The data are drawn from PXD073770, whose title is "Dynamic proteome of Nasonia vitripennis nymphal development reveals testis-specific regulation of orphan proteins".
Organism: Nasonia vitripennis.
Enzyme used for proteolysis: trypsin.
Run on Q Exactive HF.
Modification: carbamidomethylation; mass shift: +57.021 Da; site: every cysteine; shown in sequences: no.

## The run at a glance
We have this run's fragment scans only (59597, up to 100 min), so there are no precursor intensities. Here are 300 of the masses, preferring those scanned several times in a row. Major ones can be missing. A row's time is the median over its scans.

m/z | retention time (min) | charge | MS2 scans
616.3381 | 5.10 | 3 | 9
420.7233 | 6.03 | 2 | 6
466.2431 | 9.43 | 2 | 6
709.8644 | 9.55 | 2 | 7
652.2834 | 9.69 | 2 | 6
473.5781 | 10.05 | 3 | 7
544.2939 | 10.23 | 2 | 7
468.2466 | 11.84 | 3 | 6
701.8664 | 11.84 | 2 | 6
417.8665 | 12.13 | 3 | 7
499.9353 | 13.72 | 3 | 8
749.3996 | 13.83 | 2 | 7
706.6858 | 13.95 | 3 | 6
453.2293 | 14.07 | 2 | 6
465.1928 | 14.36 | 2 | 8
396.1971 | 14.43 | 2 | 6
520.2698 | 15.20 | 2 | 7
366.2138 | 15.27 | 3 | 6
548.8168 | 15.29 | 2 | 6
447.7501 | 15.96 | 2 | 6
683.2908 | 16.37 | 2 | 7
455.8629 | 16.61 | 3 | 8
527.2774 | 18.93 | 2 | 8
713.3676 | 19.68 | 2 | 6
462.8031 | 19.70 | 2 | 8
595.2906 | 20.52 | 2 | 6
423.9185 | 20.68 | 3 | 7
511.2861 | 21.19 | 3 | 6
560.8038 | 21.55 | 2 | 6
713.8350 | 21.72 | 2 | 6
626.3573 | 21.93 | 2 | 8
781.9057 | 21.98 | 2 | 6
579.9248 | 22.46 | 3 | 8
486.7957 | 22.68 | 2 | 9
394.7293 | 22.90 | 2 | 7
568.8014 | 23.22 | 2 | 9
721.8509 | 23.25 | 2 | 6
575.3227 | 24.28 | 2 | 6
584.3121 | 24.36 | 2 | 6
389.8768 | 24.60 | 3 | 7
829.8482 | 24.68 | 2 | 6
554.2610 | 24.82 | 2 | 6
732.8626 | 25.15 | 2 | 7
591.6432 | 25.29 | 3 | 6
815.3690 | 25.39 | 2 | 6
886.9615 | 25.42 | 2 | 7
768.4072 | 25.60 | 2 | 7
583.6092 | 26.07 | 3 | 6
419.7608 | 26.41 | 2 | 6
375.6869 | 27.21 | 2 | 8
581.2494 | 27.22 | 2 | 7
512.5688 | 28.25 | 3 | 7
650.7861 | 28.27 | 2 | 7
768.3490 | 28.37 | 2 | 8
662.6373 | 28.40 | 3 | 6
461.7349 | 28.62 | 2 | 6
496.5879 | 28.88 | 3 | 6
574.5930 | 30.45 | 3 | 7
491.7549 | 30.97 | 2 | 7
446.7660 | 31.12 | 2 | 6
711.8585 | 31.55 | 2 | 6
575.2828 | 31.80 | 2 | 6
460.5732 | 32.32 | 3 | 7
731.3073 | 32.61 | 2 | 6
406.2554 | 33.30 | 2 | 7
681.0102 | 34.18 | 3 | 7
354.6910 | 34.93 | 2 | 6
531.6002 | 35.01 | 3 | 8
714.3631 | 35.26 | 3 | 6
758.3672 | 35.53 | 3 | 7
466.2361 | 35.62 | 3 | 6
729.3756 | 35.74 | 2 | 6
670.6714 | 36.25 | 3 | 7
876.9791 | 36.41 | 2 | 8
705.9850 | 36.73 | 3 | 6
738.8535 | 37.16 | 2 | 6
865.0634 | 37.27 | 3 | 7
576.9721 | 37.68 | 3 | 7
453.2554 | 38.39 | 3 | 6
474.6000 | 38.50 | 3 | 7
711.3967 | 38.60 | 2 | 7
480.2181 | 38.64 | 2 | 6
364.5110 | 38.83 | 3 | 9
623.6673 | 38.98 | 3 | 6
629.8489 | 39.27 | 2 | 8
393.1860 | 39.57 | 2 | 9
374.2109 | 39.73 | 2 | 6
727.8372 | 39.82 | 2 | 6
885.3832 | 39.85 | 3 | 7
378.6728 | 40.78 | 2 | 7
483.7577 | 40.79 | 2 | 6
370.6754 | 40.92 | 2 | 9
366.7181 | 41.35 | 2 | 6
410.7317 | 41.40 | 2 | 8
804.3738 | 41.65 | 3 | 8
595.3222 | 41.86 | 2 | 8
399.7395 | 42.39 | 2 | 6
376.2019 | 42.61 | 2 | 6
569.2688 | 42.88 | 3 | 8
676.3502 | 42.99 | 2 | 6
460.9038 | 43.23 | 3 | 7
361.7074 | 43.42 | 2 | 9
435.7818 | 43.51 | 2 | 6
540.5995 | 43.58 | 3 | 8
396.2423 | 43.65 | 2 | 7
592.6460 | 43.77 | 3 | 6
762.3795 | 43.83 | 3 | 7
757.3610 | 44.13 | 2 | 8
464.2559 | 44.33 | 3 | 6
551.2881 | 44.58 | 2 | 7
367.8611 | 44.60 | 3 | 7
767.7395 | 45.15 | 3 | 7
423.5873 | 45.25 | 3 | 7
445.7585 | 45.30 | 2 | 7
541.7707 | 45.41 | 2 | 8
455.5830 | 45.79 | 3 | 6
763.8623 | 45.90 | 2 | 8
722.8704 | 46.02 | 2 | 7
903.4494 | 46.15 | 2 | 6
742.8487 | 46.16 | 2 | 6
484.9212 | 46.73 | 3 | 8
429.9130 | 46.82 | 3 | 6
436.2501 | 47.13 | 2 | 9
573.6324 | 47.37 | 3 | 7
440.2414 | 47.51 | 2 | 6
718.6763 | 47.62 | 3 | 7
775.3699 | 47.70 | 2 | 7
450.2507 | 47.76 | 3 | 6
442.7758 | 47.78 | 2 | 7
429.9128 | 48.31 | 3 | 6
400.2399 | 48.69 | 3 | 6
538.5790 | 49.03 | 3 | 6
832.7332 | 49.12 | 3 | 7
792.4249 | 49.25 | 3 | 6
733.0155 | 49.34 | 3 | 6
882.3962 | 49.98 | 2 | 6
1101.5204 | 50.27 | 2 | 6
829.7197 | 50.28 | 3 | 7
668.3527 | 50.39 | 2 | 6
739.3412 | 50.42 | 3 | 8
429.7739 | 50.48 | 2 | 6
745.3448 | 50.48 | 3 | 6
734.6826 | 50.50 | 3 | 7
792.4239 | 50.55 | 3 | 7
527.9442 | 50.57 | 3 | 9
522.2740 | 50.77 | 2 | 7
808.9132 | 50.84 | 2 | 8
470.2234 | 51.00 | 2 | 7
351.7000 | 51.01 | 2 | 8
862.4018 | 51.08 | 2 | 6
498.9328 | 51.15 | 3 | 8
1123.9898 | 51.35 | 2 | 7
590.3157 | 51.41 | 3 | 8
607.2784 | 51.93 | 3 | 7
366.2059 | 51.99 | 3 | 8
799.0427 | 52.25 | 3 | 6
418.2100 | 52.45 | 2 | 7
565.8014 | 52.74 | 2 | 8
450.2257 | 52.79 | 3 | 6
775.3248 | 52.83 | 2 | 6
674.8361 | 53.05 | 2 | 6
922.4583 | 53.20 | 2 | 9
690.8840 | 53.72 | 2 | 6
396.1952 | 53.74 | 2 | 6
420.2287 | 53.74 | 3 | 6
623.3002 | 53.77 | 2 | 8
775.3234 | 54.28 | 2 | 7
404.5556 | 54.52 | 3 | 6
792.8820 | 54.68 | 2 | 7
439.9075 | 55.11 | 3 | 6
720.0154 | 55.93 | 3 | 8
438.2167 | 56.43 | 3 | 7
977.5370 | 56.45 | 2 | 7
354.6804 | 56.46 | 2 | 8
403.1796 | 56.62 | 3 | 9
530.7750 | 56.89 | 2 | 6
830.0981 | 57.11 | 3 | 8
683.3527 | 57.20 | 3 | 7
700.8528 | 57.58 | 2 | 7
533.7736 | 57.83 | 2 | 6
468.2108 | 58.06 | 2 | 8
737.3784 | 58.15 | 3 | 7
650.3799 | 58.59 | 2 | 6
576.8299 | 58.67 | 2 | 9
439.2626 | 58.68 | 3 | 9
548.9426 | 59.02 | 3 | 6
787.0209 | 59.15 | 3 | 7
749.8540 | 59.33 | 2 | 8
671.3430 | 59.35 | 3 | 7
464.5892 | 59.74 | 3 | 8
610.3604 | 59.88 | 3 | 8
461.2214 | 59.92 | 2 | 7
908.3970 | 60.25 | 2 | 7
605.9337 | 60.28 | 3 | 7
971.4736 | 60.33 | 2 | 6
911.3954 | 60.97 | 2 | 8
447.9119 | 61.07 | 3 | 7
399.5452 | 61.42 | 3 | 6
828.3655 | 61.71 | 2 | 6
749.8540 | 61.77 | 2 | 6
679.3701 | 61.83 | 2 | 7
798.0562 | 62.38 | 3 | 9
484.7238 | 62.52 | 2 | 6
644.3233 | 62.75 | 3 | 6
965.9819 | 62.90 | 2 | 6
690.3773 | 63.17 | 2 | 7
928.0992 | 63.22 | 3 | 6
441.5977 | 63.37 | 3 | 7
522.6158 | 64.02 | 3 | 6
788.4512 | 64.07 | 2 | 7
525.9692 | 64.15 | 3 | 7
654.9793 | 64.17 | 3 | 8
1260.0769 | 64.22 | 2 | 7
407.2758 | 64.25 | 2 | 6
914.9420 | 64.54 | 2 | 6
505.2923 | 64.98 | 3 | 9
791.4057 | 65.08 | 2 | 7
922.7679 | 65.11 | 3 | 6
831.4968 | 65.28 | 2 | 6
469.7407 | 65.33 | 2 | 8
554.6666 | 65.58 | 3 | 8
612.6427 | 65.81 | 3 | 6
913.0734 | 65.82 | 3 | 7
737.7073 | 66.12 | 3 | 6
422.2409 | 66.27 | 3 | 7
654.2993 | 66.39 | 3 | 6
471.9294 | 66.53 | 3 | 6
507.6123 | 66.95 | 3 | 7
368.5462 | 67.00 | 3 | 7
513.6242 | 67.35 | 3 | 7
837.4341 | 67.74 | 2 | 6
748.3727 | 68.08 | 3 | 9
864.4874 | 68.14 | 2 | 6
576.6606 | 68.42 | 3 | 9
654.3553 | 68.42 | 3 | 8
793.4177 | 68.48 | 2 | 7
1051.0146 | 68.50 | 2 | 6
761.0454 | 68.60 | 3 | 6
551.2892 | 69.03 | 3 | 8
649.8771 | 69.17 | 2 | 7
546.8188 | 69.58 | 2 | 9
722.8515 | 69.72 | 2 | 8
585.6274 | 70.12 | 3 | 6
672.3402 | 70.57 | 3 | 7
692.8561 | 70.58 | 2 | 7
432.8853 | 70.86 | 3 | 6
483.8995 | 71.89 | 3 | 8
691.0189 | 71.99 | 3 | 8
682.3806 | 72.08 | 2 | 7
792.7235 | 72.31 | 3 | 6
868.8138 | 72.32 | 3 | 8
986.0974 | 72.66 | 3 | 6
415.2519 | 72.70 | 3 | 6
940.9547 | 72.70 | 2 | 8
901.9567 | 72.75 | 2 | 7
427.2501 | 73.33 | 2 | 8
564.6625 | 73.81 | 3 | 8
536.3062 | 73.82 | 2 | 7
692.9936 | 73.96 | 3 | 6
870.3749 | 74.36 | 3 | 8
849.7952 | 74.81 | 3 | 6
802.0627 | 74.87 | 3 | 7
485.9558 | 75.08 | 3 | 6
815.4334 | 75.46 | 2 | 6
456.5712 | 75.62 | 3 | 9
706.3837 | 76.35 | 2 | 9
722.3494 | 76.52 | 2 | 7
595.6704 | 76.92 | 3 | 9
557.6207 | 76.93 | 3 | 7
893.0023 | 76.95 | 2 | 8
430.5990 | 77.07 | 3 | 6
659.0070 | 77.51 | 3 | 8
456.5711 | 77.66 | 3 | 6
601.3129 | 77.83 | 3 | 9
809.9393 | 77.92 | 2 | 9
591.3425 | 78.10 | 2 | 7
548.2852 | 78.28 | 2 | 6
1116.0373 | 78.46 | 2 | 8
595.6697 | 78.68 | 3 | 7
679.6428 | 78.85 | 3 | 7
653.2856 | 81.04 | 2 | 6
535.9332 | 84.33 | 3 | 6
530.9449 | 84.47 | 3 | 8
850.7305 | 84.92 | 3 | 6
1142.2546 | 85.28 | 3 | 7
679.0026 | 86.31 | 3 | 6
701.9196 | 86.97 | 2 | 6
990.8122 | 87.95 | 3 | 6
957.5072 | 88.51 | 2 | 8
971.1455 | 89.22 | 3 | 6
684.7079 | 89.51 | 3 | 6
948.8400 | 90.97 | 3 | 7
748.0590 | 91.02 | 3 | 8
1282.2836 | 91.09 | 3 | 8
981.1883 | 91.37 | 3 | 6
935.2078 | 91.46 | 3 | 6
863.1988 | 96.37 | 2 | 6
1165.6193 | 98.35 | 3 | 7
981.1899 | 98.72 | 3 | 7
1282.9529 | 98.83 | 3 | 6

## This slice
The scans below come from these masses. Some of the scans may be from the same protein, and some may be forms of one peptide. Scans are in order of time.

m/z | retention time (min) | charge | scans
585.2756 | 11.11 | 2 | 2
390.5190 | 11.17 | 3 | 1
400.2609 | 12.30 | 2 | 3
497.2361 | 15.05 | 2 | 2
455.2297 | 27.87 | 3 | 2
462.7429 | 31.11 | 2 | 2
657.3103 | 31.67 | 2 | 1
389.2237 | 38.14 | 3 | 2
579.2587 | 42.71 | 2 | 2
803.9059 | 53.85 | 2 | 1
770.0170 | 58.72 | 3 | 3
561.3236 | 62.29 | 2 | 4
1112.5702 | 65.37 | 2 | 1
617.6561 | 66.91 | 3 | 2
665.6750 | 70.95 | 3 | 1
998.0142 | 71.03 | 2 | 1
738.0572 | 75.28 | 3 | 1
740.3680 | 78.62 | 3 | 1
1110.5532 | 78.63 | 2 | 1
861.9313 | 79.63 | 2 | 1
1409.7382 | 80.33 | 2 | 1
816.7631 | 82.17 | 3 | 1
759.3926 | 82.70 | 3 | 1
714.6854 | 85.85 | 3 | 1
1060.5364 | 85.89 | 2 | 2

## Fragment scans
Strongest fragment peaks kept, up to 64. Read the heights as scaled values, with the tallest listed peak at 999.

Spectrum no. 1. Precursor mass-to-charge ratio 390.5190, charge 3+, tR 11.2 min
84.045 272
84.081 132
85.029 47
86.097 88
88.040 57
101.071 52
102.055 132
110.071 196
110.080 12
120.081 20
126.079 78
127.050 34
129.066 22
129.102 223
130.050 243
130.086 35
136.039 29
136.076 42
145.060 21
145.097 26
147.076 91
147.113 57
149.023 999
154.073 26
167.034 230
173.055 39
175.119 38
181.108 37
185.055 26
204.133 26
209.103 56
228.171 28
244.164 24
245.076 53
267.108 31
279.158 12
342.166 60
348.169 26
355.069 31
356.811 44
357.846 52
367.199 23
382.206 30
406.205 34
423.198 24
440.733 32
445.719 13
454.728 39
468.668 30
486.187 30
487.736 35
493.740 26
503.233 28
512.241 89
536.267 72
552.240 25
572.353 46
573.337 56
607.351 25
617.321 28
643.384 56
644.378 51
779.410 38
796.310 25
Sequence: VKHELGDEDQ (confident)
Fragment annotation: 84.045 = imm E-H2O | 84.081 = imm K-NH3 | 86.097 = imm L/I | 88.040 = imm D | 101.071 = imm Q | 102.055 = imm E | 110.071 = imm H | 129.066 = y1-H2O | 130.050 = y1-NH3 | 147.076 = y1 | 228.171 = b2 | 245.076 = y2-NH3 | 445.719 = b8-H2O^2+ | 454.728 = b8^2+ | 503.233 = b9-H2O^2+ | 512.241 = b9^2+ | 607.351 = b5 | 779.410 = b7

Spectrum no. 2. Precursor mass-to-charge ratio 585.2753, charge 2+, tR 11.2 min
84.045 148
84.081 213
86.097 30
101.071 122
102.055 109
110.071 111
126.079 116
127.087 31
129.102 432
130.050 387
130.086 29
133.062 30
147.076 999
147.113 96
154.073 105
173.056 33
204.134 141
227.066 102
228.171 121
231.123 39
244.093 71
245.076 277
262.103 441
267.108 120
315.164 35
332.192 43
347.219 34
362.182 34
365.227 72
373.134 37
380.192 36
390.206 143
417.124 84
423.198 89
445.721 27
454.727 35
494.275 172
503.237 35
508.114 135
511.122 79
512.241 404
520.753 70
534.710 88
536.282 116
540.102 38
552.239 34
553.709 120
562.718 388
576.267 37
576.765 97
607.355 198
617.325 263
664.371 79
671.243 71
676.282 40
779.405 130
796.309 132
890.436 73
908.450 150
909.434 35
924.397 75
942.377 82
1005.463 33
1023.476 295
The same neutral mass as scan 1, in a different charge state and at about the same time. The peaks in common include that scan's b2, b5, b7, b8^2+, b9^2+ and y1.
Sequence: VKHELGDEDQ (confident)
Fragment annotation: 84.045 = imm E-H2O | 84.081 = imm K-NH3 | 86.097 = imm L/I | 101.071 = imm Q | 102.055 = imm E | 110.071 = imm H | 130.050 = y1-NH3 | 147.076 = y1 | 173.056 = int GD | 228.171 = b2 | 244.093 = y2-H2O | 245.076 = y2-NH3 | 262.103 = y2 | 267.108 = int HE | 347.219 = b3-H2O | 362.182 = int HEL-H2O | 365.227 = b3 | 373.134 = y3-H2O | 380.192 = int HEL | 390.206 = b7^2+ | 417.124 = int GDED | 445.721 = b8-H2O^2+ | 454.727 = b8^2+ | 494.275 = b4 | 503.237 = b9-H2O^2+ | 512.241 = b9^2+ | 576.267 = p-H2O^2+ | 576.765 = p-NH3^2+ | 607.355 = b5 | 664.371 = b6 | 676.282 = y6 | 779.405 = b7 | 890.436 = b8-H2O | 908.450 = b8 | 942.377 = y8 | 1005.463 = b9-H2O | 1023.476 = b9

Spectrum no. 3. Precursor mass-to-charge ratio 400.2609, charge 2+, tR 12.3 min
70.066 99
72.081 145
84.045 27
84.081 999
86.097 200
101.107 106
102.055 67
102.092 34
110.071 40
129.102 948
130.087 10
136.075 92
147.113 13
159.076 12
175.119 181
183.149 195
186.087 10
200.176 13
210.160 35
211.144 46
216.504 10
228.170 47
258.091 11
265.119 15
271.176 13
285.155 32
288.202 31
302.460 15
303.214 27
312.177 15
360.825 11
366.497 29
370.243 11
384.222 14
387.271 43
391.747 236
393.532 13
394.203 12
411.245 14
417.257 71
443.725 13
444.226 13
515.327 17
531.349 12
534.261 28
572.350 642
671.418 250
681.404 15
Sequence: KVGQVIR (confident)
Fragment annotation: 72.081 = imm V | 84.045 = imm Q-NH3 | 84.081 = imm K-NH3 | 86.097 = imm L/I | 101.107 = a1 | 175.119 = y1 | 186.087 = int GQ | 200.176 = a2 | 210.160 = b2-H2O | 211.144 = b2-NH3 | 228.170 = b2 | 271.176 = y2-NH3 | 285.155 = int VGQ | 288.202 = y2 | 370.243 = y3-NH3 | 384.222 = int VGQV | 387.271 = y3 | 391.747 = p-NH3^2+ | 515.327 = y4 | 572.350 = y5 | 671.418 = y6

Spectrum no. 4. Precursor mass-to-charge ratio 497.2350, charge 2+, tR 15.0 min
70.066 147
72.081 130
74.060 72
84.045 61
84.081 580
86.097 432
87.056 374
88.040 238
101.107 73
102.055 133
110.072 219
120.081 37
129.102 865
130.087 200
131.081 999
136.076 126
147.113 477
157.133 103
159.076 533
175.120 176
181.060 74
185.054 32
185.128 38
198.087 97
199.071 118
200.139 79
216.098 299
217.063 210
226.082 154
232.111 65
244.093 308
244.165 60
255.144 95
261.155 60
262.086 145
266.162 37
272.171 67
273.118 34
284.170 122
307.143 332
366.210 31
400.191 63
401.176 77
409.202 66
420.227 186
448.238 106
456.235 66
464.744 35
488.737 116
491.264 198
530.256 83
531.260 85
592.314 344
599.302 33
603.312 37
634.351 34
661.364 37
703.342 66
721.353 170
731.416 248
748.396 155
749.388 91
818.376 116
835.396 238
Sequence: SANETALCK (confident)
Fragment annotation: 74.060 = imm T | 84.045 = imm E-H2O | 84.081 = imm K-NH3 | 86.097 = imm L/I | 87.056 = imm N | 101.107 = imm K | 102.055 = imm E | 129.102 = y1-H2O | 130.087 = y1-NH3 | 131.081 = a2 | 147.113 = y1 | 159.076 = b2 | 273.118 = b3 | 307.143 = y2 | 420.227 = y3 | 491.264 = y4 | 592.314 = y5 | 703.342 = y6-H2O | 721.353 = y6 | 818.376 = y7-NH3 | 835.396 = y7

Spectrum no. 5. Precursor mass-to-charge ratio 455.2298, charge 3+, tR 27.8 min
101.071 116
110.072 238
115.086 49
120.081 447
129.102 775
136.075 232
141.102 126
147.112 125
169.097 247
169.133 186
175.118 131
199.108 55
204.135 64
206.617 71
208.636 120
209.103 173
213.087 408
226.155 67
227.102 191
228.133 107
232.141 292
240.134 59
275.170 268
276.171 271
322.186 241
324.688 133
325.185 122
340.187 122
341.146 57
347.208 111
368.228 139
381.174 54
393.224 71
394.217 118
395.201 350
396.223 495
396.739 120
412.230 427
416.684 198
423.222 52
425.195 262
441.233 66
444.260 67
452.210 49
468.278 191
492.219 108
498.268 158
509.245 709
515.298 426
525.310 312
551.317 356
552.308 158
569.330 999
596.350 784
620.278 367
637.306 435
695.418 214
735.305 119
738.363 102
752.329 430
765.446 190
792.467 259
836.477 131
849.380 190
Sequence: FKAPAPDQNYGR (confident)
Fragment annotation: 101.071 = imm Q | 120.081 = imm F | 136.075 = imm Y | 175.118 = y1 | 232.141 = y2 | 240.134 = int APA | 276.171 = b2 | 341.146 = int PDQ | 347.208 = b3 | 368.228 = int KAPA | 381.174 = int PAPD | 395.201 = y3 | 416.684 = y7-NH3^2+ | 425.195 = y7^2+ | 444.260 = b4 | 492.219 = y4-NH3 | 498.268 = b5-NH3 | 509.245 = y4 | 515.298 = b5 | 620.278 = y5-NH3 | 637.306 = y5 | 735.305 = y6-NH3 | 752.329 = y6 | 849.380 = y7
Probable co-eluting peptide: KPELTPVAIHAGK (3+), giving 147.112 = y1 | 204.135 = y2 | 226.155 = b2 | 275.170 = y3 | 412.230 = y4 | 468.278 = b4 | 525.310 = y5 | 569.330 = b5 | 596.350 = y6 | 695.418 = y7 | 765.446 = b7 | 792.467 = y8

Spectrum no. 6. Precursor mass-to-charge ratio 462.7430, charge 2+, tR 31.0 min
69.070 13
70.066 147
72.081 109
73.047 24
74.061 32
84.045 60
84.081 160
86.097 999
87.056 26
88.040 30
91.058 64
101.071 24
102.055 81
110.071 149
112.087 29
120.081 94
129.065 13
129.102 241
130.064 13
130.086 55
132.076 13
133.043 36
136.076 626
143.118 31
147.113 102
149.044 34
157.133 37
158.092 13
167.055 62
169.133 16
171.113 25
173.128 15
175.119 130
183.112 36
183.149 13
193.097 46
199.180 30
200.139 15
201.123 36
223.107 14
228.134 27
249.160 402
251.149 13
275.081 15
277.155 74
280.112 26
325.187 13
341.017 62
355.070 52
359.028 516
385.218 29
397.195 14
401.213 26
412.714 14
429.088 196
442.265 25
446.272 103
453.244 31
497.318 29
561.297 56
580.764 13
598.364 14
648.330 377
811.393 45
Sequence: LYSDSLAR (confident)
Fragment annotation: 86.097 = imm L/I | 88.040 = imm D | 112.087 = imm R-NH3 | 136.076 = imm Y | 158.092 = y1-NH3 | 173.128 = int SL-CO | 175.119 = y1 | 183.112 = int SL-H2O | 201.123 = int SL | 249.160 = a2 | 277.155 = b2 | 397.195 = y7-H2O^2+ | 446.272 = y4 | 561.297 = y5 | 648.330 = y6 | 811.393 = y7

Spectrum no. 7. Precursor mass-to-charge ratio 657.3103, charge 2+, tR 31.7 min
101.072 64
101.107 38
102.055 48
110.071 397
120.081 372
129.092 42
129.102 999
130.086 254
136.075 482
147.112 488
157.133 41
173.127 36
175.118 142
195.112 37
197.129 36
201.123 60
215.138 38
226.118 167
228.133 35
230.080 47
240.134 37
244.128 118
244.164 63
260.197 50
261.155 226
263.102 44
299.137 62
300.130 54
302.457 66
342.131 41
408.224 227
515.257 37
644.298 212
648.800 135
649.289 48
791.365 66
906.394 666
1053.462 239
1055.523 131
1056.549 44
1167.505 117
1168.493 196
Sequence: RATGEEFDFNK (confident)
Fragment annotation: 101.107 = imm K | 102.055 = imm E | 120.081 = imm F | 129.102 = y1-H2O | 130.086 = y1-NH3 | 147.112 = y1 | 244.128 = y2-NH3 | 261.155 = y2 | 263.102 = int FD | 408.224 = y3 | 515.257 = b5 | 644.298 = b6 | 648.800 = p-NH3^2+ | 791.365 = b7 | 906.394 = b8 | 1053.462 = b9 | 1167.505 = b10

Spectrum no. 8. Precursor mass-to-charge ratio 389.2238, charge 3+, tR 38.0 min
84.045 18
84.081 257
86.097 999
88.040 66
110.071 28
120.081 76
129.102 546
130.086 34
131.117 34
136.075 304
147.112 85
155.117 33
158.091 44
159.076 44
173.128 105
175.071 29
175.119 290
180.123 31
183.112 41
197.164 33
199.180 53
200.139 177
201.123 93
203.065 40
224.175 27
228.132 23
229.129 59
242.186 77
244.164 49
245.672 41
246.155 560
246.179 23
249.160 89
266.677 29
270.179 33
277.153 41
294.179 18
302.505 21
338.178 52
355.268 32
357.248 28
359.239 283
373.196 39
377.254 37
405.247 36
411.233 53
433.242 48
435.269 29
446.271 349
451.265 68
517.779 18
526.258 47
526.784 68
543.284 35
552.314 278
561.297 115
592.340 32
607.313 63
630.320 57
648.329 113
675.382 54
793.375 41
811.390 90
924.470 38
Compared with scan 6, the neutral mass is about 241.18 Da heavier. Recurring here: that scan's y1, y4, y5, y6 and y7.
Sequence: IKLYSDSLAR (confident)
Fragment annotation: 84.081 = imm K-NH3 | 86.097 = imm L/I | 88.040 = imm D | 136.075 = imm Y | 158.091 = y1-NH3 | 173.128 = int SL-CO | 175.071 = int SD-CO | 175.119 = y1 | 180.123 = y3^2+ | 183.112 = int SL-H2O | 201.123 = int SL | 203.065 = int SD | 224.175 = b2-H2O | 229.129 = y2-NH3 | 242.186 = b2 | 246.155 = y2 | 249.160 = int LY-CO | 277.153 = int LY | 294.179 = b5-H2O^2+ | 355.268 = b3 | 359.239 = y3 | 405.247 = int KLY | 446.271 = y4 | 517.779 = y9-H2O^2+ | 526.784 = y9^2+ | 543.284 = y5-H2O | 561.297 = y5 | 630.320 = y6-H2O | 648.329 = y6 | 793.375 = y7-H2O | 811.390 = y7 | 924.470 = y8

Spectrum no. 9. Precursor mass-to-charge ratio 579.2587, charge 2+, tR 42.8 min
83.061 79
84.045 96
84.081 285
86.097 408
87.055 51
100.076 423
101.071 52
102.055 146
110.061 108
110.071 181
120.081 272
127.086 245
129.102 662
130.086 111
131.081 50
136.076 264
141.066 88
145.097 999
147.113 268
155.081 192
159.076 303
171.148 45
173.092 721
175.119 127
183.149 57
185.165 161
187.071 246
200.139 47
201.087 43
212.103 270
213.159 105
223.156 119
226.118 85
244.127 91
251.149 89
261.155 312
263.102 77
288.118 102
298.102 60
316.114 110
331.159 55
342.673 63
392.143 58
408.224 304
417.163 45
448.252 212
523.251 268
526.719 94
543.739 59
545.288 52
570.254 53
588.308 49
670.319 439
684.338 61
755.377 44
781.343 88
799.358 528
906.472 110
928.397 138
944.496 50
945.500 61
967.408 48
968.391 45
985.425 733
Relative to scan 7, the neutral mass is about 156.10 Da lighter. The peaks in common include that scan's y1, y2 and y3.
Sequence: ATGEEFDFNK (confident)
Fragment annotation: 84.045 = imm E-H2O | 84.081 = imm K-NH3 | 87.055 = imm N | 102.055 = imm E | 120.081 = imm F | 129.102 = y1-H2O | 130.086 = y1-NH3 | 131.081 = int TG-CO | 141.066 = int TG-H2O | 145.097 = a2 | 147.113 = y1 | 155.081 = b2-H2O | 159.076 = int TG | 173.092 = b2 | 187.071 = int GE | 212.103 = b3-H2O | 244.127 = y2-NH3 | 261.155 = y2 | 263.102 = int FD | 288.118 = int TGE | 298.102 = int GEE-H2O | 316.114 = int GEE | 392.143 = int EFD | 408.224 = y3 | 417.163 = int TGEE | 523.251 = y4 | 543.739 = y9^2+ | 570.254 = p-H2O^2+ | 670.319 = y5 | 781.343 = y6-H2O | 799.358 = y6 | 928.397 = y7 | 967.408 = y8-H2O | 968.391 = y8-NH3 | 985.425 = y8

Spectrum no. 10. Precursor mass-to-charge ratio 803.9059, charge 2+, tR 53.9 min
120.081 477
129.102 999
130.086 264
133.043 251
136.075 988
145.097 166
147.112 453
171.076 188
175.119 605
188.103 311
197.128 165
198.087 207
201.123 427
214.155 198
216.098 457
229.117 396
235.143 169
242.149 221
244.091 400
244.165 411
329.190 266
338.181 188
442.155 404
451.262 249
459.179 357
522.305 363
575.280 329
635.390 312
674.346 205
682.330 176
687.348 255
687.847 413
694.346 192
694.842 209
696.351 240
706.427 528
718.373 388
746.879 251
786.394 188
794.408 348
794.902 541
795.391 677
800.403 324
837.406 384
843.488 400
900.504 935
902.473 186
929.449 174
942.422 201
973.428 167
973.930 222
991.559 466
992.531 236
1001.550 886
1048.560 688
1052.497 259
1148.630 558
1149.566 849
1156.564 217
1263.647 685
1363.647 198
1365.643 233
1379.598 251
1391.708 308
Sequence: NTQDFTGHALALYR (confident)
Fragment annotation: 120.081 = imm F | 136.075 = imm Y | 175.119 = y1 | 188.103 = a2 | 198.087 = b2-H2O | 216.098 = b2 | 244.091 = int QD | 338.181 = y2 | 442.155 = b4-NH3 | 451.262 = y3 | 459.179 = b4 | 522.305 = y4 | 635.390 = y5 | 687.348 = y12-H2O^2+ | 687.847 = y12-NH3^2+ | 696.351 = y12^2+ | 706.427 = y6 | 746.879 = y13^2+ | 794.902 = p-H2O^2+ | 795.391 = p-NH3^2+ | 843.488 = y7 | 900.504 = y8 | 1001.550 = y9 | 1148.630 = y10 | 1263.647 = y11 | 1391.708 = y12

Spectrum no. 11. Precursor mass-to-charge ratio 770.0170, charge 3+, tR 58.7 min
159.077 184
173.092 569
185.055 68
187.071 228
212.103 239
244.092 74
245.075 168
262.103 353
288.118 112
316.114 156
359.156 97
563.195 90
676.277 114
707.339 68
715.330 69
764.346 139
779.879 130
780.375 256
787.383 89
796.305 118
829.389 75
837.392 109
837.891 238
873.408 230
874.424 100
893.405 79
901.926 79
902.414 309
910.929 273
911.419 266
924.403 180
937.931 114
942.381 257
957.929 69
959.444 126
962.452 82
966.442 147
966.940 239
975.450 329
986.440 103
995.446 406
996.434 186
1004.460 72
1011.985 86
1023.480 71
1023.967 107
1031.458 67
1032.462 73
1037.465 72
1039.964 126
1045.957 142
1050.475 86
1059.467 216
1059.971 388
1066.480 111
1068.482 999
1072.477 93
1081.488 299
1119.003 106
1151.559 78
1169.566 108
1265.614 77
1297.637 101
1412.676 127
Compared with scan 2, this peptide measures about 1138.49 Da heavier. The peaks in common include that scan's y2, y6 and y8. Moved by the same mass, divided by the ion's charge: that scan's b7^2+ to 959.444 (b17^2+ here), b8^2+ to 1023.967 (b18^2+ here), b9^2+ to 1081.488 (b19^2+ here).
Sequence: ATGEEFDFNKVKHELGDEDQ (confident)
Fragment annotation: 159.077 = int TG | 173.092 = b2 | 187.071 = int GE | 212.103 = b3-H2O | 244.092 = y2-H2O | 245.075 = y2-NH3 | 262.103 = y2 | 288.118 = int TGE | 316.114 = int GEE | 359.156 = b4 | 563.195 = y5 | 676.277 = y6 | 764.346 = p-NH3^3+ | 779.879 = y13^2+ | 837.392 = y14^2+ | 901.926 = b16^2+ | 902.414 = y15-NH3^2+ | 910.929 = y15^2+ | 942.381 = y8 | 959.444 = b17^2+ | 966.442 = y16-H2O^2+ | 966.940 = y16-NH3^2+ | 975.450 = y16^2+ | 1023.967 = b18^2+ | 1031.458 = y17-NH3^2+ | 1039.964 = y17^2+ | 1059.467 = y18-H2O^2+ | 1059.971 = y18-NH3^2+ | 1068.482 = y18^2+ | 1072.477 = b19-H2O^2+ | 1081.488 = b19^2+ | 1119.003 = y19^2+ | 1297.637 = y11

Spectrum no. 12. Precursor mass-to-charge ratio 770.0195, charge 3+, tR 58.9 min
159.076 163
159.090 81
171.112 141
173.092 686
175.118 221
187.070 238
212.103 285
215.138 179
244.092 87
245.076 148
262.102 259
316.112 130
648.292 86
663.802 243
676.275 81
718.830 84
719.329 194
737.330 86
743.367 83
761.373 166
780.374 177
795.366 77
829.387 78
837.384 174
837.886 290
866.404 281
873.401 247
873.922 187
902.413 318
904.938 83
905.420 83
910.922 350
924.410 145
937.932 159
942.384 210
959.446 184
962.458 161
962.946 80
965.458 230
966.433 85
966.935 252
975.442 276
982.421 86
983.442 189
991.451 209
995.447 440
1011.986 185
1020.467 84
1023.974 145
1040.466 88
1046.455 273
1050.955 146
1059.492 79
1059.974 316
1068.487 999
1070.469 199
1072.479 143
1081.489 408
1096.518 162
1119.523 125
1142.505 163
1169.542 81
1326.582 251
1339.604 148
The same precursor as scan 11 and at about the same time. Recurring here: scan 11's b19^2+, y2, y6, y8, y14^2+, y15^2+, y16^2+ and y18^2+.
Sequence: ATGEEFDFNKVKHELGDEDQ (confident)
Fragment annotation: 159.076 = int TG | 171.112 = int LG | 173.092 = b2 | 187.070 = int GE | 212.103 = b3-H2O | 244.092 = y2-H2O | 245.076 = y2-NH3 | 262.102 = y2 | 316.112 = int GEE | 676.275 = y6 | 743.367 = b13-H2O^2+ | 837.384 = y14^2+ | 837.886 = y14^2+ 13C | 902.413 = y15-NH3^2+ | 910.922 = y15^2+ | 942.384 = y8 | 959.446 = b17^2+ | 966.433 = y16-H2O^2+ | 966.935 = y16-NH3^2+ | 975.442 = y16^2+ | 1023.974 = b18^2+ | 1059.974 = y18-NH3^2+ | 1068.487 = y18^2+ | 1070.469 = y9 | 1072.479 = b19-H2O^2+ | 1081.489 = b19^2+ | 1169.542 = y10

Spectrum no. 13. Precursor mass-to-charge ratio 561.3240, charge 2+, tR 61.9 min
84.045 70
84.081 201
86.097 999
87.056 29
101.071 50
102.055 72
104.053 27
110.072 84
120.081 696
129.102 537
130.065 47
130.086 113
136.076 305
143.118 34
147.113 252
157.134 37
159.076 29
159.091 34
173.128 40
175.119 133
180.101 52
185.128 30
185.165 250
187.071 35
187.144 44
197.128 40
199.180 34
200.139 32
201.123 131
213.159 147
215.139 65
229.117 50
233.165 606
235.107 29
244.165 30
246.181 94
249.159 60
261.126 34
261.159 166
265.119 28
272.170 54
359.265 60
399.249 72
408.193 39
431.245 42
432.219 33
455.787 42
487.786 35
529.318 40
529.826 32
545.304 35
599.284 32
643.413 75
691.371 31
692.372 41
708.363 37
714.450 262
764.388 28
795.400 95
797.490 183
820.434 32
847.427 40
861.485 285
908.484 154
Sequence: FLM(ox)ANGLLVK (confident)
Fragment annotation: 84.081 = imm K-NH3 | 86.097 = imm L/I | 87.056 = imm N | 104.053 = imm M | 120.081 = imm F | 129.102 = y1-H2O | 130.086 = y1-NH3 | 147.113 = y1 | 185.165 = int LV-CO | 213.159 = int LV | 233.165 = a2 | 246.181 = y2 | 261.126 = int LM(ox) | 261.159 = b2 | 359.265 = y3 | 399.249 = y8-CH4SO^2+ | 408.193 = b3 | 431.245 = y8^2+ | 455.787 = y9-CH4SO^2+ | 487.786 = y9^2+ | 643.413 = y6 | 714.450 = y7 | 797.490 = y8-CH4SO | 861.485 = y8

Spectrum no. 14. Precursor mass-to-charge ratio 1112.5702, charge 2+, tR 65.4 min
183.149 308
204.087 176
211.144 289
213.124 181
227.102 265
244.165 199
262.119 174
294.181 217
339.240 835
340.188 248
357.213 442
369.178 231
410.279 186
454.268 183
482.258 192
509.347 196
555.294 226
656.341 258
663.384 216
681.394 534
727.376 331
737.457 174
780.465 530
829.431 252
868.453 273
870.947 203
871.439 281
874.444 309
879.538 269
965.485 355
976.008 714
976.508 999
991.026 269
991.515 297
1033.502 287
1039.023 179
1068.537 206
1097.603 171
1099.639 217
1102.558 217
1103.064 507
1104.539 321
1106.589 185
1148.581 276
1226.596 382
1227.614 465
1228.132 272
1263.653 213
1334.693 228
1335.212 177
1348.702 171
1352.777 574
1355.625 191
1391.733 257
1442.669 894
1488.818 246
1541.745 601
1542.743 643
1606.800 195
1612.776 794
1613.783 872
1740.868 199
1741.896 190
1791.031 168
Sequence: FNLDKNTQDFTGHALALYR (probable)
Fragment annotation: 262.119 = b2 | 1039.023 = y18^2+ | 1263.653 = y11 | 1606.800 = y14

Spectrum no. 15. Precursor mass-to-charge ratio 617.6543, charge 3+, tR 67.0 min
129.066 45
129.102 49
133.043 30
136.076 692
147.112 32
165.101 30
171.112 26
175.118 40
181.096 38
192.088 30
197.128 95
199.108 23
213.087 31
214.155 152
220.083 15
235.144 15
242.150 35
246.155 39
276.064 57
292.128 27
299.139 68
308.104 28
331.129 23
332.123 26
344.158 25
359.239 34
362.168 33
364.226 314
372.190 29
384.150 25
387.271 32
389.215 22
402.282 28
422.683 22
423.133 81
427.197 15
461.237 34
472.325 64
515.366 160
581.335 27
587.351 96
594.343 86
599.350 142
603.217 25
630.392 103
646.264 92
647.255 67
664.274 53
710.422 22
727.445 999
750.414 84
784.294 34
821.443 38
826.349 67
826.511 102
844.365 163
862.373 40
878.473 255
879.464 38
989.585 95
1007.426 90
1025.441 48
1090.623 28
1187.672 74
Sequence: QIFCDPTYVPDLVRK (confident)
Fragment annotation: 129.102 = y1-H2O | 133.043 = imm C(cam) | 136.076 = imm Y | 147.112 = y1 | 171.112 = int PT-CO | 181.096 = int PT-H2O | 197.128 = int VP | 199.108 = int PT | 213.087 = int DP | 214.155 = a2 | 242.150 = b2 | 276.064 = int CD | 308.104 = int FC | 344.158 = int PTY-H2O | 362.168 = int PTY | 364.226 = y6^2+ | 372.190 = b3-NH3 | 389.215 = b3 | 402.282 = y3 | 423.133 = int FCD | 461.237 = int PTYV | 515.366 = y4 | 581.335 = int PDLVR | 594.343 = y10^2+ | 630.392 = y5 | 646.264 = b5-H2O | 647.255 = b5-NH3 | 664.274 = b5 | 710.422 = y6-NH3 | 727.445 = y6 | 826.511 = y7 | 844.365 = b7-H2O | 862.373 = b7 | 989.585 = y8 | 1007.426 = b8-H2O | 1025.441 = b8 | 1090.623 = y9 | 1187.672 = y10

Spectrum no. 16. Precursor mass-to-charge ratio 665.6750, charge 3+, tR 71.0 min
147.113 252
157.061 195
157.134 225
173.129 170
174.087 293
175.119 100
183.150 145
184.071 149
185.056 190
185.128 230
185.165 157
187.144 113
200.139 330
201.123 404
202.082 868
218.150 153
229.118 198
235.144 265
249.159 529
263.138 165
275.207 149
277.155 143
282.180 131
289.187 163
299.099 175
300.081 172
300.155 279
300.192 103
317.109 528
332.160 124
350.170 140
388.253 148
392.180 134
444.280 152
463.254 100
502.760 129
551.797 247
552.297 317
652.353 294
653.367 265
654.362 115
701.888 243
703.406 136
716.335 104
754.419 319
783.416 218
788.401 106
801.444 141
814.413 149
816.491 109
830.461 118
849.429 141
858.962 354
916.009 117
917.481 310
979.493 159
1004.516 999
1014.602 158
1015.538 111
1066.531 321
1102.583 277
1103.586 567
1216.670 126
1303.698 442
Sequence: NSDIYVSLVSYTHQVAAK (confident)
Fragment annotation: 147.113 = y1 | 174.087 = a2 | 184.071 = b2-H2O | 185.056 = b2-NH3 | 200.139 = y2-H2O | 201.123 = y2-NH3 | 202.082 = b2 | 218.150 = y2 | 229.118 = int DI | 235.144 = int YV-CO | 249.159 = int IY-CO | 263.138 = int YV | 277.155 = int IY | 282.180 = int VSL-H2O | 289.187 = y3 | 299.099 = b3-H2O | 300.081 = b3-NH3 | 300.192 = int VSL | 317.109 = b3 | 332.160 = int YVS-H2O | 350.170 = int YVS | 388.253 = y4 | 392.180 = int DIY | 463.254 = int IYVS | 502.760 = y9^2+ | 552.297 = y10^2+ | 652.353 = y12^2+ | 653.367 = y6 | 701.888 = y13^2+ | 754.419 = y7 | 783.416 = y14^2+ | 917.481 = y8 | 1004.516 = y9 | 1103.586 = y10 | 1216.670 = y11 | 1303.698 = y12

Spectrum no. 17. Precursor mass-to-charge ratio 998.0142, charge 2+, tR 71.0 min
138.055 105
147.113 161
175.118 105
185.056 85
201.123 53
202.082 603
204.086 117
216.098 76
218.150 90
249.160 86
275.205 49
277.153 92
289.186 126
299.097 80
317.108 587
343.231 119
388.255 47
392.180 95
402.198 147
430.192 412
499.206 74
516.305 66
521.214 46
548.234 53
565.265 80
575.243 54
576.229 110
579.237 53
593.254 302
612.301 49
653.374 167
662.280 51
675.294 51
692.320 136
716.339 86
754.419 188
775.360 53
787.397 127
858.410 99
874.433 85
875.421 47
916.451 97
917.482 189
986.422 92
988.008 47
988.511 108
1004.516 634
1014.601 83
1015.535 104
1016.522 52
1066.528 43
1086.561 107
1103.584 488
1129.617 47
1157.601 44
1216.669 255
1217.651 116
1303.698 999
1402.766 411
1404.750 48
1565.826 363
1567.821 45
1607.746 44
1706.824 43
Same neutral mass as scan 16, at another charge and at about the same time. The peaks in common include that scan's y4, y6, y7, y8, y9, y10, y11 and y12.
Sequence: NSDIYVSLVSYTHQVAAK (confident)
Fragment annotation: 147.113 = y1 | 185.056 = b2-NH3 | 201.123 = y2-NH3 | 202.082 = b2 | 218.150 = y2 | 249.160 = int IY-CO | 277.153 = int IY | 289.186 = y3 | 299.097 = b3-H2O | 317.108 = b3 | 388.255 = y4 | 392.180 = int DIY | 402.198 = a4 | 430.192 = b4 | 575.243 = b5-H2O | 576.229 = b5-NH3 | 593.254 = b5 | 653.374 = y6 | 675.294 = b6-NH3 | 692.320 = b6 | 754.419 = y7 | 874.433 = b8-H2O | 875.421 = b8-NH3 | 916.451 = b17-NH3^2+ | 917.482 = y8 | 1004.516 = y9 | 1086.561 = y10-NH3 | 1103.584 = y10 | 1216.669 = y11 | 1303.698 = y12 | 1402.766 = y13 | 1565.826 = y14 | 1706.824 = b15

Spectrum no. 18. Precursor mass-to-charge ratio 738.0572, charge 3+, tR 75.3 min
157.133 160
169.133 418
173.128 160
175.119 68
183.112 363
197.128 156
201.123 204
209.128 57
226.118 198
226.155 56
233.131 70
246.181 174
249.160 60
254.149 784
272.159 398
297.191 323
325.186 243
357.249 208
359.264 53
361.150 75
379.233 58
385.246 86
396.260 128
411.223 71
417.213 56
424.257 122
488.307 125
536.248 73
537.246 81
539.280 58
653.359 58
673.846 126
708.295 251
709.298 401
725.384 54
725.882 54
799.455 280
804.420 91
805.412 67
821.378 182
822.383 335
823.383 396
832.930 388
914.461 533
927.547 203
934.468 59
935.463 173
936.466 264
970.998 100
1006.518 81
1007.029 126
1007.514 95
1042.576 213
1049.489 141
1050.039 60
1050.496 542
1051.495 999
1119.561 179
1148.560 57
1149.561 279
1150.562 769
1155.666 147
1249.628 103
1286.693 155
Sequence: LSAIYGGTYMLDKPVDEIVK (confident)
Fragment annotation: 173.128 = a2 | 183.112 = b2-H2O | 201.123 = b2 | 246.181 = y2 | 254.149 = b3-H2O | 272.159 = b3 | 357.249 = a4 | 359.264 = y3 | 385.246 = b4 | 488.307 = y4 | 725.384 = y12^2+ | 725.882 = y12^2+ 13C | 799.455 = y7 | 804.420 = y14^2+ | 805.412 = b15^2+ | 832.930 = y15^2+ | 914.461 = y16^2+ | 927.547 = y8 | 970.998 = y17^2+ | 1006.518 = y18^2+ | 1007.029 = y18^2+ 13C | 1042.576 = y9 | 1050.039 = y19^2+ | 1155.666 = y10 | 1286.693 = y11
Probable co-eluting peptide: AGPVVDILGDEMTR (2+), giving 175.119 = y1 | 226.118 = b3 | 325.186 = b4 | 424.257 = b5 | 536.248 = y4 | 539.280 = b6 | 708.295 = y6 | 821.378 = y7 | 934.468 = y8 | 1049.489 = y9 | 1148.560 = y10

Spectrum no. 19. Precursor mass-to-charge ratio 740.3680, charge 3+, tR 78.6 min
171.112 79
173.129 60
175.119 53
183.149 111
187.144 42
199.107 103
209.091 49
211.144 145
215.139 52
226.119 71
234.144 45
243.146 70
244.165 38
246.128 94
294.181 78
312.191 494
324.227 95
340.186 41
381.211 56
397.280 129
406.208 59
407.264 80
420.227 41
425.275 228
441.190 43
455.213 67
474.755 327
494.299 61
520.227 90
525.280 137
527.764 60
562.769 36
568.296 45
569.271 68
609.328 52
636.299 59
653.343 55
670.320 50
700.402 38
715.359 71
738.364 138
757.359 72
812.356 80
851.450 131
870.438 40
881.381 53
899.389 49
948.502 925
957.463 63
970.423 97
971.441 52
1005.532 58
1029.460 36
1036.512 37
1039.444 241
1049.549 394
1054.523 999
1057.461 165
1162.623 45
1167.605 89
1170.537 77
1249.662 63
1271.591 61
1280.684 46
Sequence: NKYYGGESASITPLEDLFSK (confident)
Fragment annotation: 183.149 = int PL-CO | 187.144 = int IT-CO | 211.144 = int PL | 215.139 = int IT | 226.119 = b2-NH3 | 234.144 = y2 | 243.146 = b2 | 340.186 = int PLE | 381.211 = y3 | 406.208 = b3 | 441.190 = b8-H2O^2+ | 455.213 = int PLED | 474.755 = y8^2+ | 494.299 = y4 | 520.227 = b10-H2O^2+ | 525.280 = y9^2+ | 568.296 = int PLEDL | 569.271 = b4 | 609.328 = y5 | 636.299 = b12^2+ | 738.364 = y6 | 812.356 = b7 | 851.450 = y7 | 881.381 = b8-H2O | 899.389 = b8 | 948.502 = y8 | 970.423 = b9 | 1029.460 = a10 | 1039.444 = b10-H2O | 1049.549 = y9 | 1057.461 = b10 | 1162.623 = y10 | 1170.537 = b11 | 1249.662 = y11 | 1271.591 = b12
Probable co-eluting peptide: TPLLPSLSSYCLK (2+), giving 199.107 = b2 | 312.191 = b3 | 420.227 = y3 | 425.275 = b4 | 670.320 = y5 | 870.438 = y7 | 1054.523 = y9 | 1167.605 = y10 | 1280.684 = y11

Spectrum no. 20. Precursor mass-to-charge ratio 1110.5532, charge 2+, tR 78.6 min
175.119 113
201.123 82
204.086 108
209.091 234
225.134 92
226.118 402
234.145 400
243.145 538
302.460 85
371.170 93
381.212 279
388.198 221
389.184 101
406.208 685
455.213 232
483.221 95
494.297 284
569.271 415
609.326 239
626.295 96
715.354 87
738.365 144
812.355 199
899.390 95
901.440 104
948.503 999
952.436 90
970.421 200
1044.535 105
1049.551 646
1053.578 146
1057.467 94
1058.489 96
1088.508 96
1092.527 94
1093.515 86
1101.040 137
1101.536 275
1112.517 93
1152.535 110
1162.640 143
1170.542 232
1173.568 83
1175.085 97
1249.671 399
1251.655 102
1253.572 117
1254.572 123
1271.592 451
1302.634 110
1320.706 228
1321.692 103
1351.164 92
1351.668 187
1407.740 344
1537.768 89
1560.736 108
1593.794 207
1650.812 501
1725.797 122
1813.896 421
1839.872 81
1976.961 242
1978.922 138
Sequence: NKYYGGESASITPLEDLFSK isolated at M+1 (confident)
Fragment annotation: 201.123 = int SI | 225.134 = b2-H2O | 226.118 = b2-NH3 | 234.145 = y2 | 243.145 = b2 | 381.212 = y3 | 388.198 = b3-H2O | 389.184 = b3-NH3 | 406.208 = b3 | 455.213 = int PLED | 494.297 = y4 | 569.271 = b4 | 609.326 = y5 | 626.295 = b5 | 738.365 = y6 | 812.355 = b7 | 899.390 = b8 | 948.503 = y8 | 970.421 = b9 | 1049.551 = y9 | 1057.467 = b10 | 1101.040 = p-H2O^2+ | 1101.536 = p-NH3^2+ | 1152.535 = b11-H2O | 1162.640 = y10 | 1170.542 = b11 | 1249.671 = y11 | 1253.572 = b12-H2O | 1254.572 = b12-NH3 | 1271.592 = b12 | 1320.706 = y12 | 1407.740 = y13 | 1593.794 = y15 | 1650.812 = y16 | 1725.797 = b16 | 1813.896 = y17 | 1976.961 = y18

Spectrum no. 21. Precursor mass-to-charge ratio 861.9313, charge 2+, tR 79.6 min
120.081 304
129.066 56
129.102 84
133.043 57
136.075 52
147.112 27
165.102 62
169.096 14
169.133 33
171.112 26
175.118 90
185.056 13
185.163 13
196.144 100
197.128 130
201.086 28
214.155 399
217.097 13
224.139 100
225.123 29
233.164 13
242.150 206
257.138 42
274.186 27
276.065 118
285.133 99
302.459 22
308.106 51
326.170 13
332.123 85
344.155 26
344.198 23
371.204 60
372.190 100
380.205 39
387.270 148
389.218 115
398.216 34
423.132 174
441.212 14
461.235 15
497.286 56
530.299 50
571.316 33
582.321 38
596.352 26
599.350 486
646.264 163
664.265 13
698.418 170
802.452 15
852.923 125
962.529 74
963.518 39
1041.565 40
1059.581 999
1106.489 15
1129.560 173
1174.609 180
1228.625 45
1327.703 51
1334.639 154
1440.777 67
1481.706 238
Relative to scan 15, this peptide measures about 128.09 Da lighter. Recurring here: scan 15's b2 and b3. Moved by the same mass: that scan's y3 to 274.186 (y2 here), y4 to 387.270 (y3 here), y6 to 599.350 (y5 here), y7 to 698.418 (y6 here), y9 to 962.529 (y8 here).
Sequence: QIFCDPTYVPDLVR (confident)
Fragment annotation: 120.081 = imm F | 133.043 = imm C(cam) | 136.075 = imm Y | 169.133 = int VP-CO | 175.118 = y1 | 197.128 = int VP | 214.155 = a2 | 224.139 = b2-H2O | 225.123 = b2-NH3 | 242.150 = b2 | 274.186 = y2 | 276.065 = int CD | 308.106 = int FC | 326.170 = int PDL | 371.204 = b3-H2O | 372.190 = b3-NH3 | 387.270 = y3 | 389.218 = b3 | 423.132 = int FCD | 461.235 = int PTYV | 530.299 = y9^2+ | 582.321 = y5-NH3 | 599.350 = y5 | 646.264 = b5-H2O | 698.418 = y6 | 852.923 = p-H2O^2+ | 962.529 = y8 | 1041.565 = y9-H2O | 1059.581 = y9 | 1106.489 = b9-H2O | 1174.609 = y10 | 1334.639 = y11 | 1481.706 = y12

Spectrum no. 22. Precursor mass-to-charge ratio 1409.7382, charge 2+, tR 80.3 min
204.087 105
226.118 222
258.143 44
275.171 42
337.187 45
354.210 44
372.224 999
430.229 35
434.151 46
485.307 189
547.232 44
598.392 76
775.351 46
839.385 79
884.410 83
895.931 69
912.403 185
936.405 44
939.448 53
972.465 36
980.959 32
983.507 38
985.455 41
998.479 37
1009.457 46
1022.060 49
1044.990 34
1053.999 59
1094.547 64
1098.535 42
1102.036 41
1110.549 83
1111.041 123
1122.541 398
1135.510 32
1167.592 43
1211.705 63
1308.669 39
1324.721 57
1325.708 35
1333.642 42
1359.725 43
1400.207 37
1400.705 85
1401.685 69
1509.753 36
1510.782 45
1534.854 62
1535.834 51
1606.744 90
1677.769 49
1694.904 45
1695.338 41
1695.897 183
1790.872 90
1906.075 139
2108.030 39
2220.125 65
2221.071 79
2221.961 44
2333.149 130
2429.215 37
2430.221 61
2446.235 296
Sequence: CICLLDHPIPNTGDALSTQIIIPQK isolated at M+1 (confident)
Fragment annotation: 226.118 = int PQ | 258.143 = y2-NH3 | 275.171 = y2 | 372.224 = y3 | 430.229 = int LSTQ | 434.151 = b3 | 485.307 = y4 | 547.232 = b4 | 598.392 = y5 | 775.351 = b6 | 839.385 = b15^2+ | 884.410 = a7 | 895.931 = b16^2+ | 912.403 = b7 | 939.448 = b17^2+ | 980.959 = b18-H2O^2+ | 1009.457 = b8 | 1022.060 = y19^2+ | 1044.990 = b19-H2O^2+ | 1053.999 = b19^2+ | 1094.547 = a9 | 1102.036 = b20-NH3^2+ | 1110.549 = b20^2+ | 1122.541 = b9 | 1333.642 = b11 | 1400.207 = p-H2O^2+ | 1400.705 = p-NH3^2+ | 1606.744 = b14 | 1677.769 = b15 | 1790.872 = b16 | 1906.075 = y18 | 2333.149 = b21 | 2429.215 = b22-NH3 | 2430.221 = b22-NH3 13C | 2446.235 = b22

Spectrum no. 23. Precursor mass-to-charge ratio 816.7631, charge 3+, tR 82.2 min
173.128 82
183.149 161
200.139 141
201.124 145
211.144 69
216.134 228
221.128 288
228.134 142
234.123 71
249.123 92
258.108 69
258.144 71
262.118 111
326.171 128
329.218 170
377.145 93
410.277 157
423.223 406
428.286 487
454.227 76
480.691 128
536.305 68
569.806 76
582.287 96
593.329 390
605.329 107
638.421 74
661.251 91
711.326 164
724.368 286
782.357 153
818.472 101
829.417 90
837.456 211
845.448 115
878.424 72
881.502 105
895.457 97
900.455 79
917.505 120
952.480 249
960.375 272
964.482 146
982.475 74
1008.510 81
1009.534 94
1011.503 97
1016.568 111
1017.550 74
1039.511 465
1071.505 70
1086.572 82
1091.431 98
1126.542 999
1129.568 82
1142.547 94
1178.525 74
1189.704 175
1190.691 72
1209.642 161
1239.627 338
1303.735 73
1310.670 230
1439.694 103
Sequence: ISKVPIDQQEALSSDLMGIFEK (confident)
Fragment annotation: 173.128 = a2 | 183.149 = int PI-CO | 201.124 = b2 | 211.144 = int PI | 216.134 = int SK | 258.108 = int QE | 258.144 = y2-H2O | 326.171 = int PID | 329.218 = b3 | 410.277 = b4-H2O | 423.223 = y3 | 428.286 = b4 | 454.227 = int PIDQ | 536.305 = y4 | 569.806 = b10^2+ | 582.287 = int PIDQQ | 593.329 = y5 | 605.329 = b11^2+ | 638.421 = b6 | 711.326 = int PIDQQE | 724.368 = y6 | 837.456 = y7 | 881.502 = b8 | 952.480 = y8 | 1039.511 = y9 | 1126.542 = y10 | 1209.642 = b11 | 1239.627 = y11 | 1310.670 = y12 | 1439.694 = y13

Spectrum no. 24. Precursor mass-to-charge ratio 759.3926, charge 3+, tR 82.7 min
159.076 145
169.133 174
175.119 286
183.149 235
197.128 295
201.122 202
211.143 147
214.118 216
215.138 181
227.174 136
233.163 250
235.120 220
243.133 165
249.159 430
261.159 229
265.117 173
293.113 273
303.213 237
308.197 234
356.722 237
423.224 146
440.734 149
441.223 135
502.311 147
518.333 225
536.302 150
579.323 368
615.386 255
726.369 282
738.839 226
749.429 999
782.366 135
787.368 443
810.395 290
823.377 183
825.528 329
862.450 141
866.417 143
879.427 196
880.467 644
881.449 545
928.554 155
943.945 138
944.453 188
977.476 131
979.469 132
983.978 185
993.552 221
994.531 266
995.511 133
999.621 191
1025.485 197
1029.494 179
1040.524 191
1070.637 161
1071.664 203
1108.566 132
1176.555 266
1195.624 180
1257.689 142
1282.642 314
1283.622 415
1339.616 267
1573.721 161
Sequence: VPIDQQEALSSDLMGIFEKR (confident)
Fragment annotation: 169.133 = a2 | 175.119 = y1 | 183.149 = int PI-CO | 197.128 = b2 | 201.122 = int LS | 211.143 = int PI | 233.163 = int IF-CO | 261.159 = int IF | 303.213 = y2 | 440.734 = y7^2+ | 579.323 = y4 | 726.369 = y19^3+ | 749.429 = y6 | 810.395 = b7 | 880.467 = y7 | 983.978 = y17^2+ | 993.552 = y8 | 994.531 = b9 | 1040.524 = y18^2+ | 1108.566 = y9 | 1195.624 = y10 | 1282.642 = y11 | 1283.622 = b12

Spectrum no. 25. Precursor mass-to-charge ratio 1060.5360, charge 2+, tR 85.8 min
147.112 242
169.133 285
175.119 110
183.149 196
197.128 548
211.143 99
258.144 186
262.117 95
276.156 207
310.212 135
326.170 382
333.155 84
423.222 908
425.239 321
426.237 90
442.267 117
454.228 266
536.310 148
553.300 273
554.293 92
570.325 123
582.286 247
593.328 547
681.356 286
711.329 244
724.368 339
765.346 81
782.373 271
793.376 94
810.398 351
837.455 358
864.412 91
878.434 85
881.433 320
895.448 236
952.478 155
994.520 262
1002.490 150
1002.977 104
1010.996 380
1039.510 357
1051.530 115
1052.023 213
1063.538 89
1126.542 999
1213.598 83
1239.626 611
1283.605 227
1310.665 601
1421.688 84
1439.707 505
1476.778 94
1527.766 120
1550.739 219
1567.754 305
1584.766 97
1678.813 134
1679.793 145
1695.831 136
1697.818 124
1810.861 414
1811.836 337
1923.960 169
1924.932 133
Relative to scan 24, the neutral mass is about 156.10 Da lighter. Recurring here: scan 24's b2, b7, b9 and b12. Shifted by that mass: scan 24's y2 to 147.112 (y1 here), y4 to 423.222 (y3 here), y6 to 593.328 (y5 here), y7 to 724.368 (y6 here), y8 to 837.455 (y7 here).
Sequence: VPIDQQEALSSDLMGIFEK (confident)
Fragment annotation: 147.112 = y1 | 169.133 = a2 | 183.149 = int PI-CO | 197.128 = b2 | 211.143 = int PI | 258.144 = y2-H2O | 276.156 = y2 | 310.212 = b3 | 326.170 = int PID | 423.222 = y3 | 425.239 = b4 | 454.228 = int PIDQ | 536.310 = y4 | 553.300 = b5 | 582.286 = int PIDQQ | 593.328 = y5 | 681.356 = b6 | 711.329 = int PIDQQE | 724.368 = y6 | 793.376 = b7-NH3 | 810.398 = b7 | 837.455 = y7 | 864.412 = b8-NH3 | 881.433 = b8 | 952.478 = y8 | 994.520 = b9 | 1002.490 = y18-NH3^2+ | 1010.996 = y18^2+ | 1039.510 = y9 | 1051.530 = p-H2O^2+ | 1052.023 = p-NH3^2+ | 1063.538 = b10-H2O | 1126.542 = y10 | 1239.626 = y11 | 1283.605 = b12 | 1310.665 = y12 | 1421.688 = y13-H2O | 1439.707 = y13 | 1550.739 = y14-NH3 | 1567.754 = y14 | 1584.766 = b15 | 1678.813 = y15-NH3 | 1695.831 = y15 | 1697.818 = b16 | 1810.861 = y16 | 1923.960 = y17

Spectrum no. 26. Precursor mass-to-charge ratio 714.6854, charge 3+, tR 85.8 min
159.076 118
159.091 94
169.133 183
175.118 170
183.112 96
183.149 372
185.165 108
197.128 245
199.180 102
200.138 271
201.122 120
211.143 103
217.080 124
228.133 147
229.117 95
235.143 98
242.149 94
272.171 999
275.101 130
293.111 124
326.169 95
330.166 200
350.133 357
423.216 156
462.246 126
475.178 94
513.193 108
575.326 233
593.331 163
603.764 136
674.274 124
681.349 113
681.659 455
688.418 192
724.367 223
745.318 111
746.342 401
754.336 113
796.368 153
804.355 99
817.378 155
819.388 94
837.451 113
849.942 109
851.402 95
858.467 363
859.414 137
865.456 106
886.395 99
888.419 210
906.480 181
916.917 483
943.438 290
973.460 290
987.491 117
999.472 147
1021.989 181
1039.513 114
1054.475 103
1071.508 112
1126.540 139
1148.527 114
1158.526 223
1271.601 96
Compared with scan 25, the neutral mass is about 21.98 Da heavier. The peaks in common include that scan's b2, b6, y3, y5, y6 and y7. Moved by the same mass, divided by the ion's charge: that scan's y10 to 1148.527, y18^2+ to 1021.989.
Sequence: VPIDQQEALSSDLMGIFEK with a sodium ion in place of a proton (+21.982 Da); the site is not settled (probable)
Fragment annotation: 169.133 = a2 | 197.128 = b2 | 326.169 = int PID | 423.216 = y3 | 575.326 = y5-H2O | 593.331 = y5 | 681.349 = b6 | 681.659 = y18^3+ | 724.367 = y6 | 837.451 = y7 | 859.414 = y15^2+ | 916.917 = y16^2+ | 973.460 = y17^2+ | 1021.989 = y18^2+ | 1148.527 = y10

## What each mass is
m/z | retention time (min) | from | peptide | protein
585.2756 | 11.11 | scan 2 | VKHELGDEDQ | Rab GDP dissociation inhibitor (A0A7M7Q2W4)
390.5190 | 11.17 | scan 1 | VKHELGDEDQ | Rab GDP dissociation inhibitor (A0A7M7Q2W4)
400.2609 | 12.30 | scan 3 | KVGQVIR | Rab GDP dissociation inhibitor (A0A7M7Q2W4)
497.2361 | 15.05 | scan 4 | SANETALCK | Rab GDP dissociation inhibitor (A0A7M7Q2W4)
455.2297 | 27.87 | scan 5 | FKAPAPDQNYGR | Rab GDP dissociation inhibitor (A0A7M7Q2W4)
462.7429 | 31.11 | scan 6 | LYSDSLAR | Rab GDP dissociation inhibitor (A0A7M7Q2W4)
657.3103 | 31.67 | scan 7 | RATGEEFDFNK | Rab GDP dissociation inhibitor (A0A7M7Q2W4)
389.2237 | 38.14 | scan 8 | IKLYSDSLAR | Rab GDP dissociation inhibitor (A0A7M7Q2W4)
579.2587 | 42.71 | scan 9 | ATGEEFDFNK | Rab GDP dissociation inhibitor (A0A7M7Q2W4)
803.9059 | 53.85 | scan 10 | NTQDFTGHALALYR | Rab GDP dissociation inhibitor (A0A7M7Q2W4)
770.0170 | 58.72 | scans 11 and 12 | ATGEEFDFNKVKHELGDEDQ | Rab GDP dissociation inhibitor (A0A7M7Q2W4)
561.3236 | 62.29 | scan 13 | FLM(ox)ANGLLVK | Rab GDP dissociation inhibitor (A0A7M7Q2W4)
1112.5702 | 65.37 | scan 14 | FNLDKNTQDFTGHALALYR | Rab GDP dissociation inhibitor (A0A7M7Q2W4)
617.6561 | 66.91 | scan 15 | QIFCDPTYVPDLVRK | Rab GDP dissociation inhibitor (A0A7M7Q2W4)
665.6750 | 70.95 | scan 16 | NSDIYVSLVSYTHQVAAK | Rab GDP dissociation inhibitor (A0A7M7Q2W4)
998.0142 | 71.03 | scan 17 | NSDIYVSLVSYTHQVAAK | Rab GDP dissociation inhibitor (A0A7M7Q2W4)
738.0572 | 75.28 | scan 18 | LSAIYGGTYMLDKPVDEIVK | Rab GDP dissociation inhibitor (A0A7M7Q2W4)
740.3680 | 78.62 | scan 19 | NKYYGGESASITPLEDLFSK | Rab GDP dissociation inhibitor (A0A7M7Q2W4)
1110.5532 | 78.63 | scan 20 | NKYYGGESASITPLEDLFSK isolated at M+1 | Rab GDP dissociation inhibitor (A0A7M7Q2W4)
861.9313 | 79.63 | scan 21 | QIFCDPTYVPDLVR | Rab GDP dissociation inhibitor (A0A7M7Q2W4)
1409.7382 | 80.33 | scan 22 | CICLLDHPIPNTGDALSTQIIIPQK isolated at M+1 | Rab GDP dissociation inhibitor (A0A7M7Q2W4)
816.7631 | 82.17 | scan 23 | ISKVPIDQQEALSSDLMGIFEK | Rab GDP dissociation inhibitor (A0A7M7Q2W4)
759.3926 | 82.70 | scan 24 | VPIDQQEALSSDLMGIFEKR | Rab GDP dissociation inhibitor (A0A7M7Q2W4)
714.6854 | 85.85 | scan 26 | VPIDQQEALSSDLMGIFEK plus a sodium ion in place of a proton (+21.982 Da), site not determined | Rab GDP dissociation inhibitor (A0A7M7Q2W4)
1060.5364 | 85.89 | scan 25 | VPIDQQEALSSDLMGIFEK | Rab GDP dissociation inhibitor (A0A7M7Q2W4)

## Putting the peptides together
- Scans 1, 2, 3, 4, 5, 6, 7, 8, 9, 10, 11, 12, 13, 14, 15, 16, 17, 18, 19, 20, 21, 22, 23, 24, 25 and 26: 21 peptides of Rab GDP dissociation inhibitor (A0A7M7Q2W4). These scans cover residues 36-67, 79-88, 115-137, 174-192, 208-217, 240-259, 269-323, 328-345 and 422-442 of its 442 residues.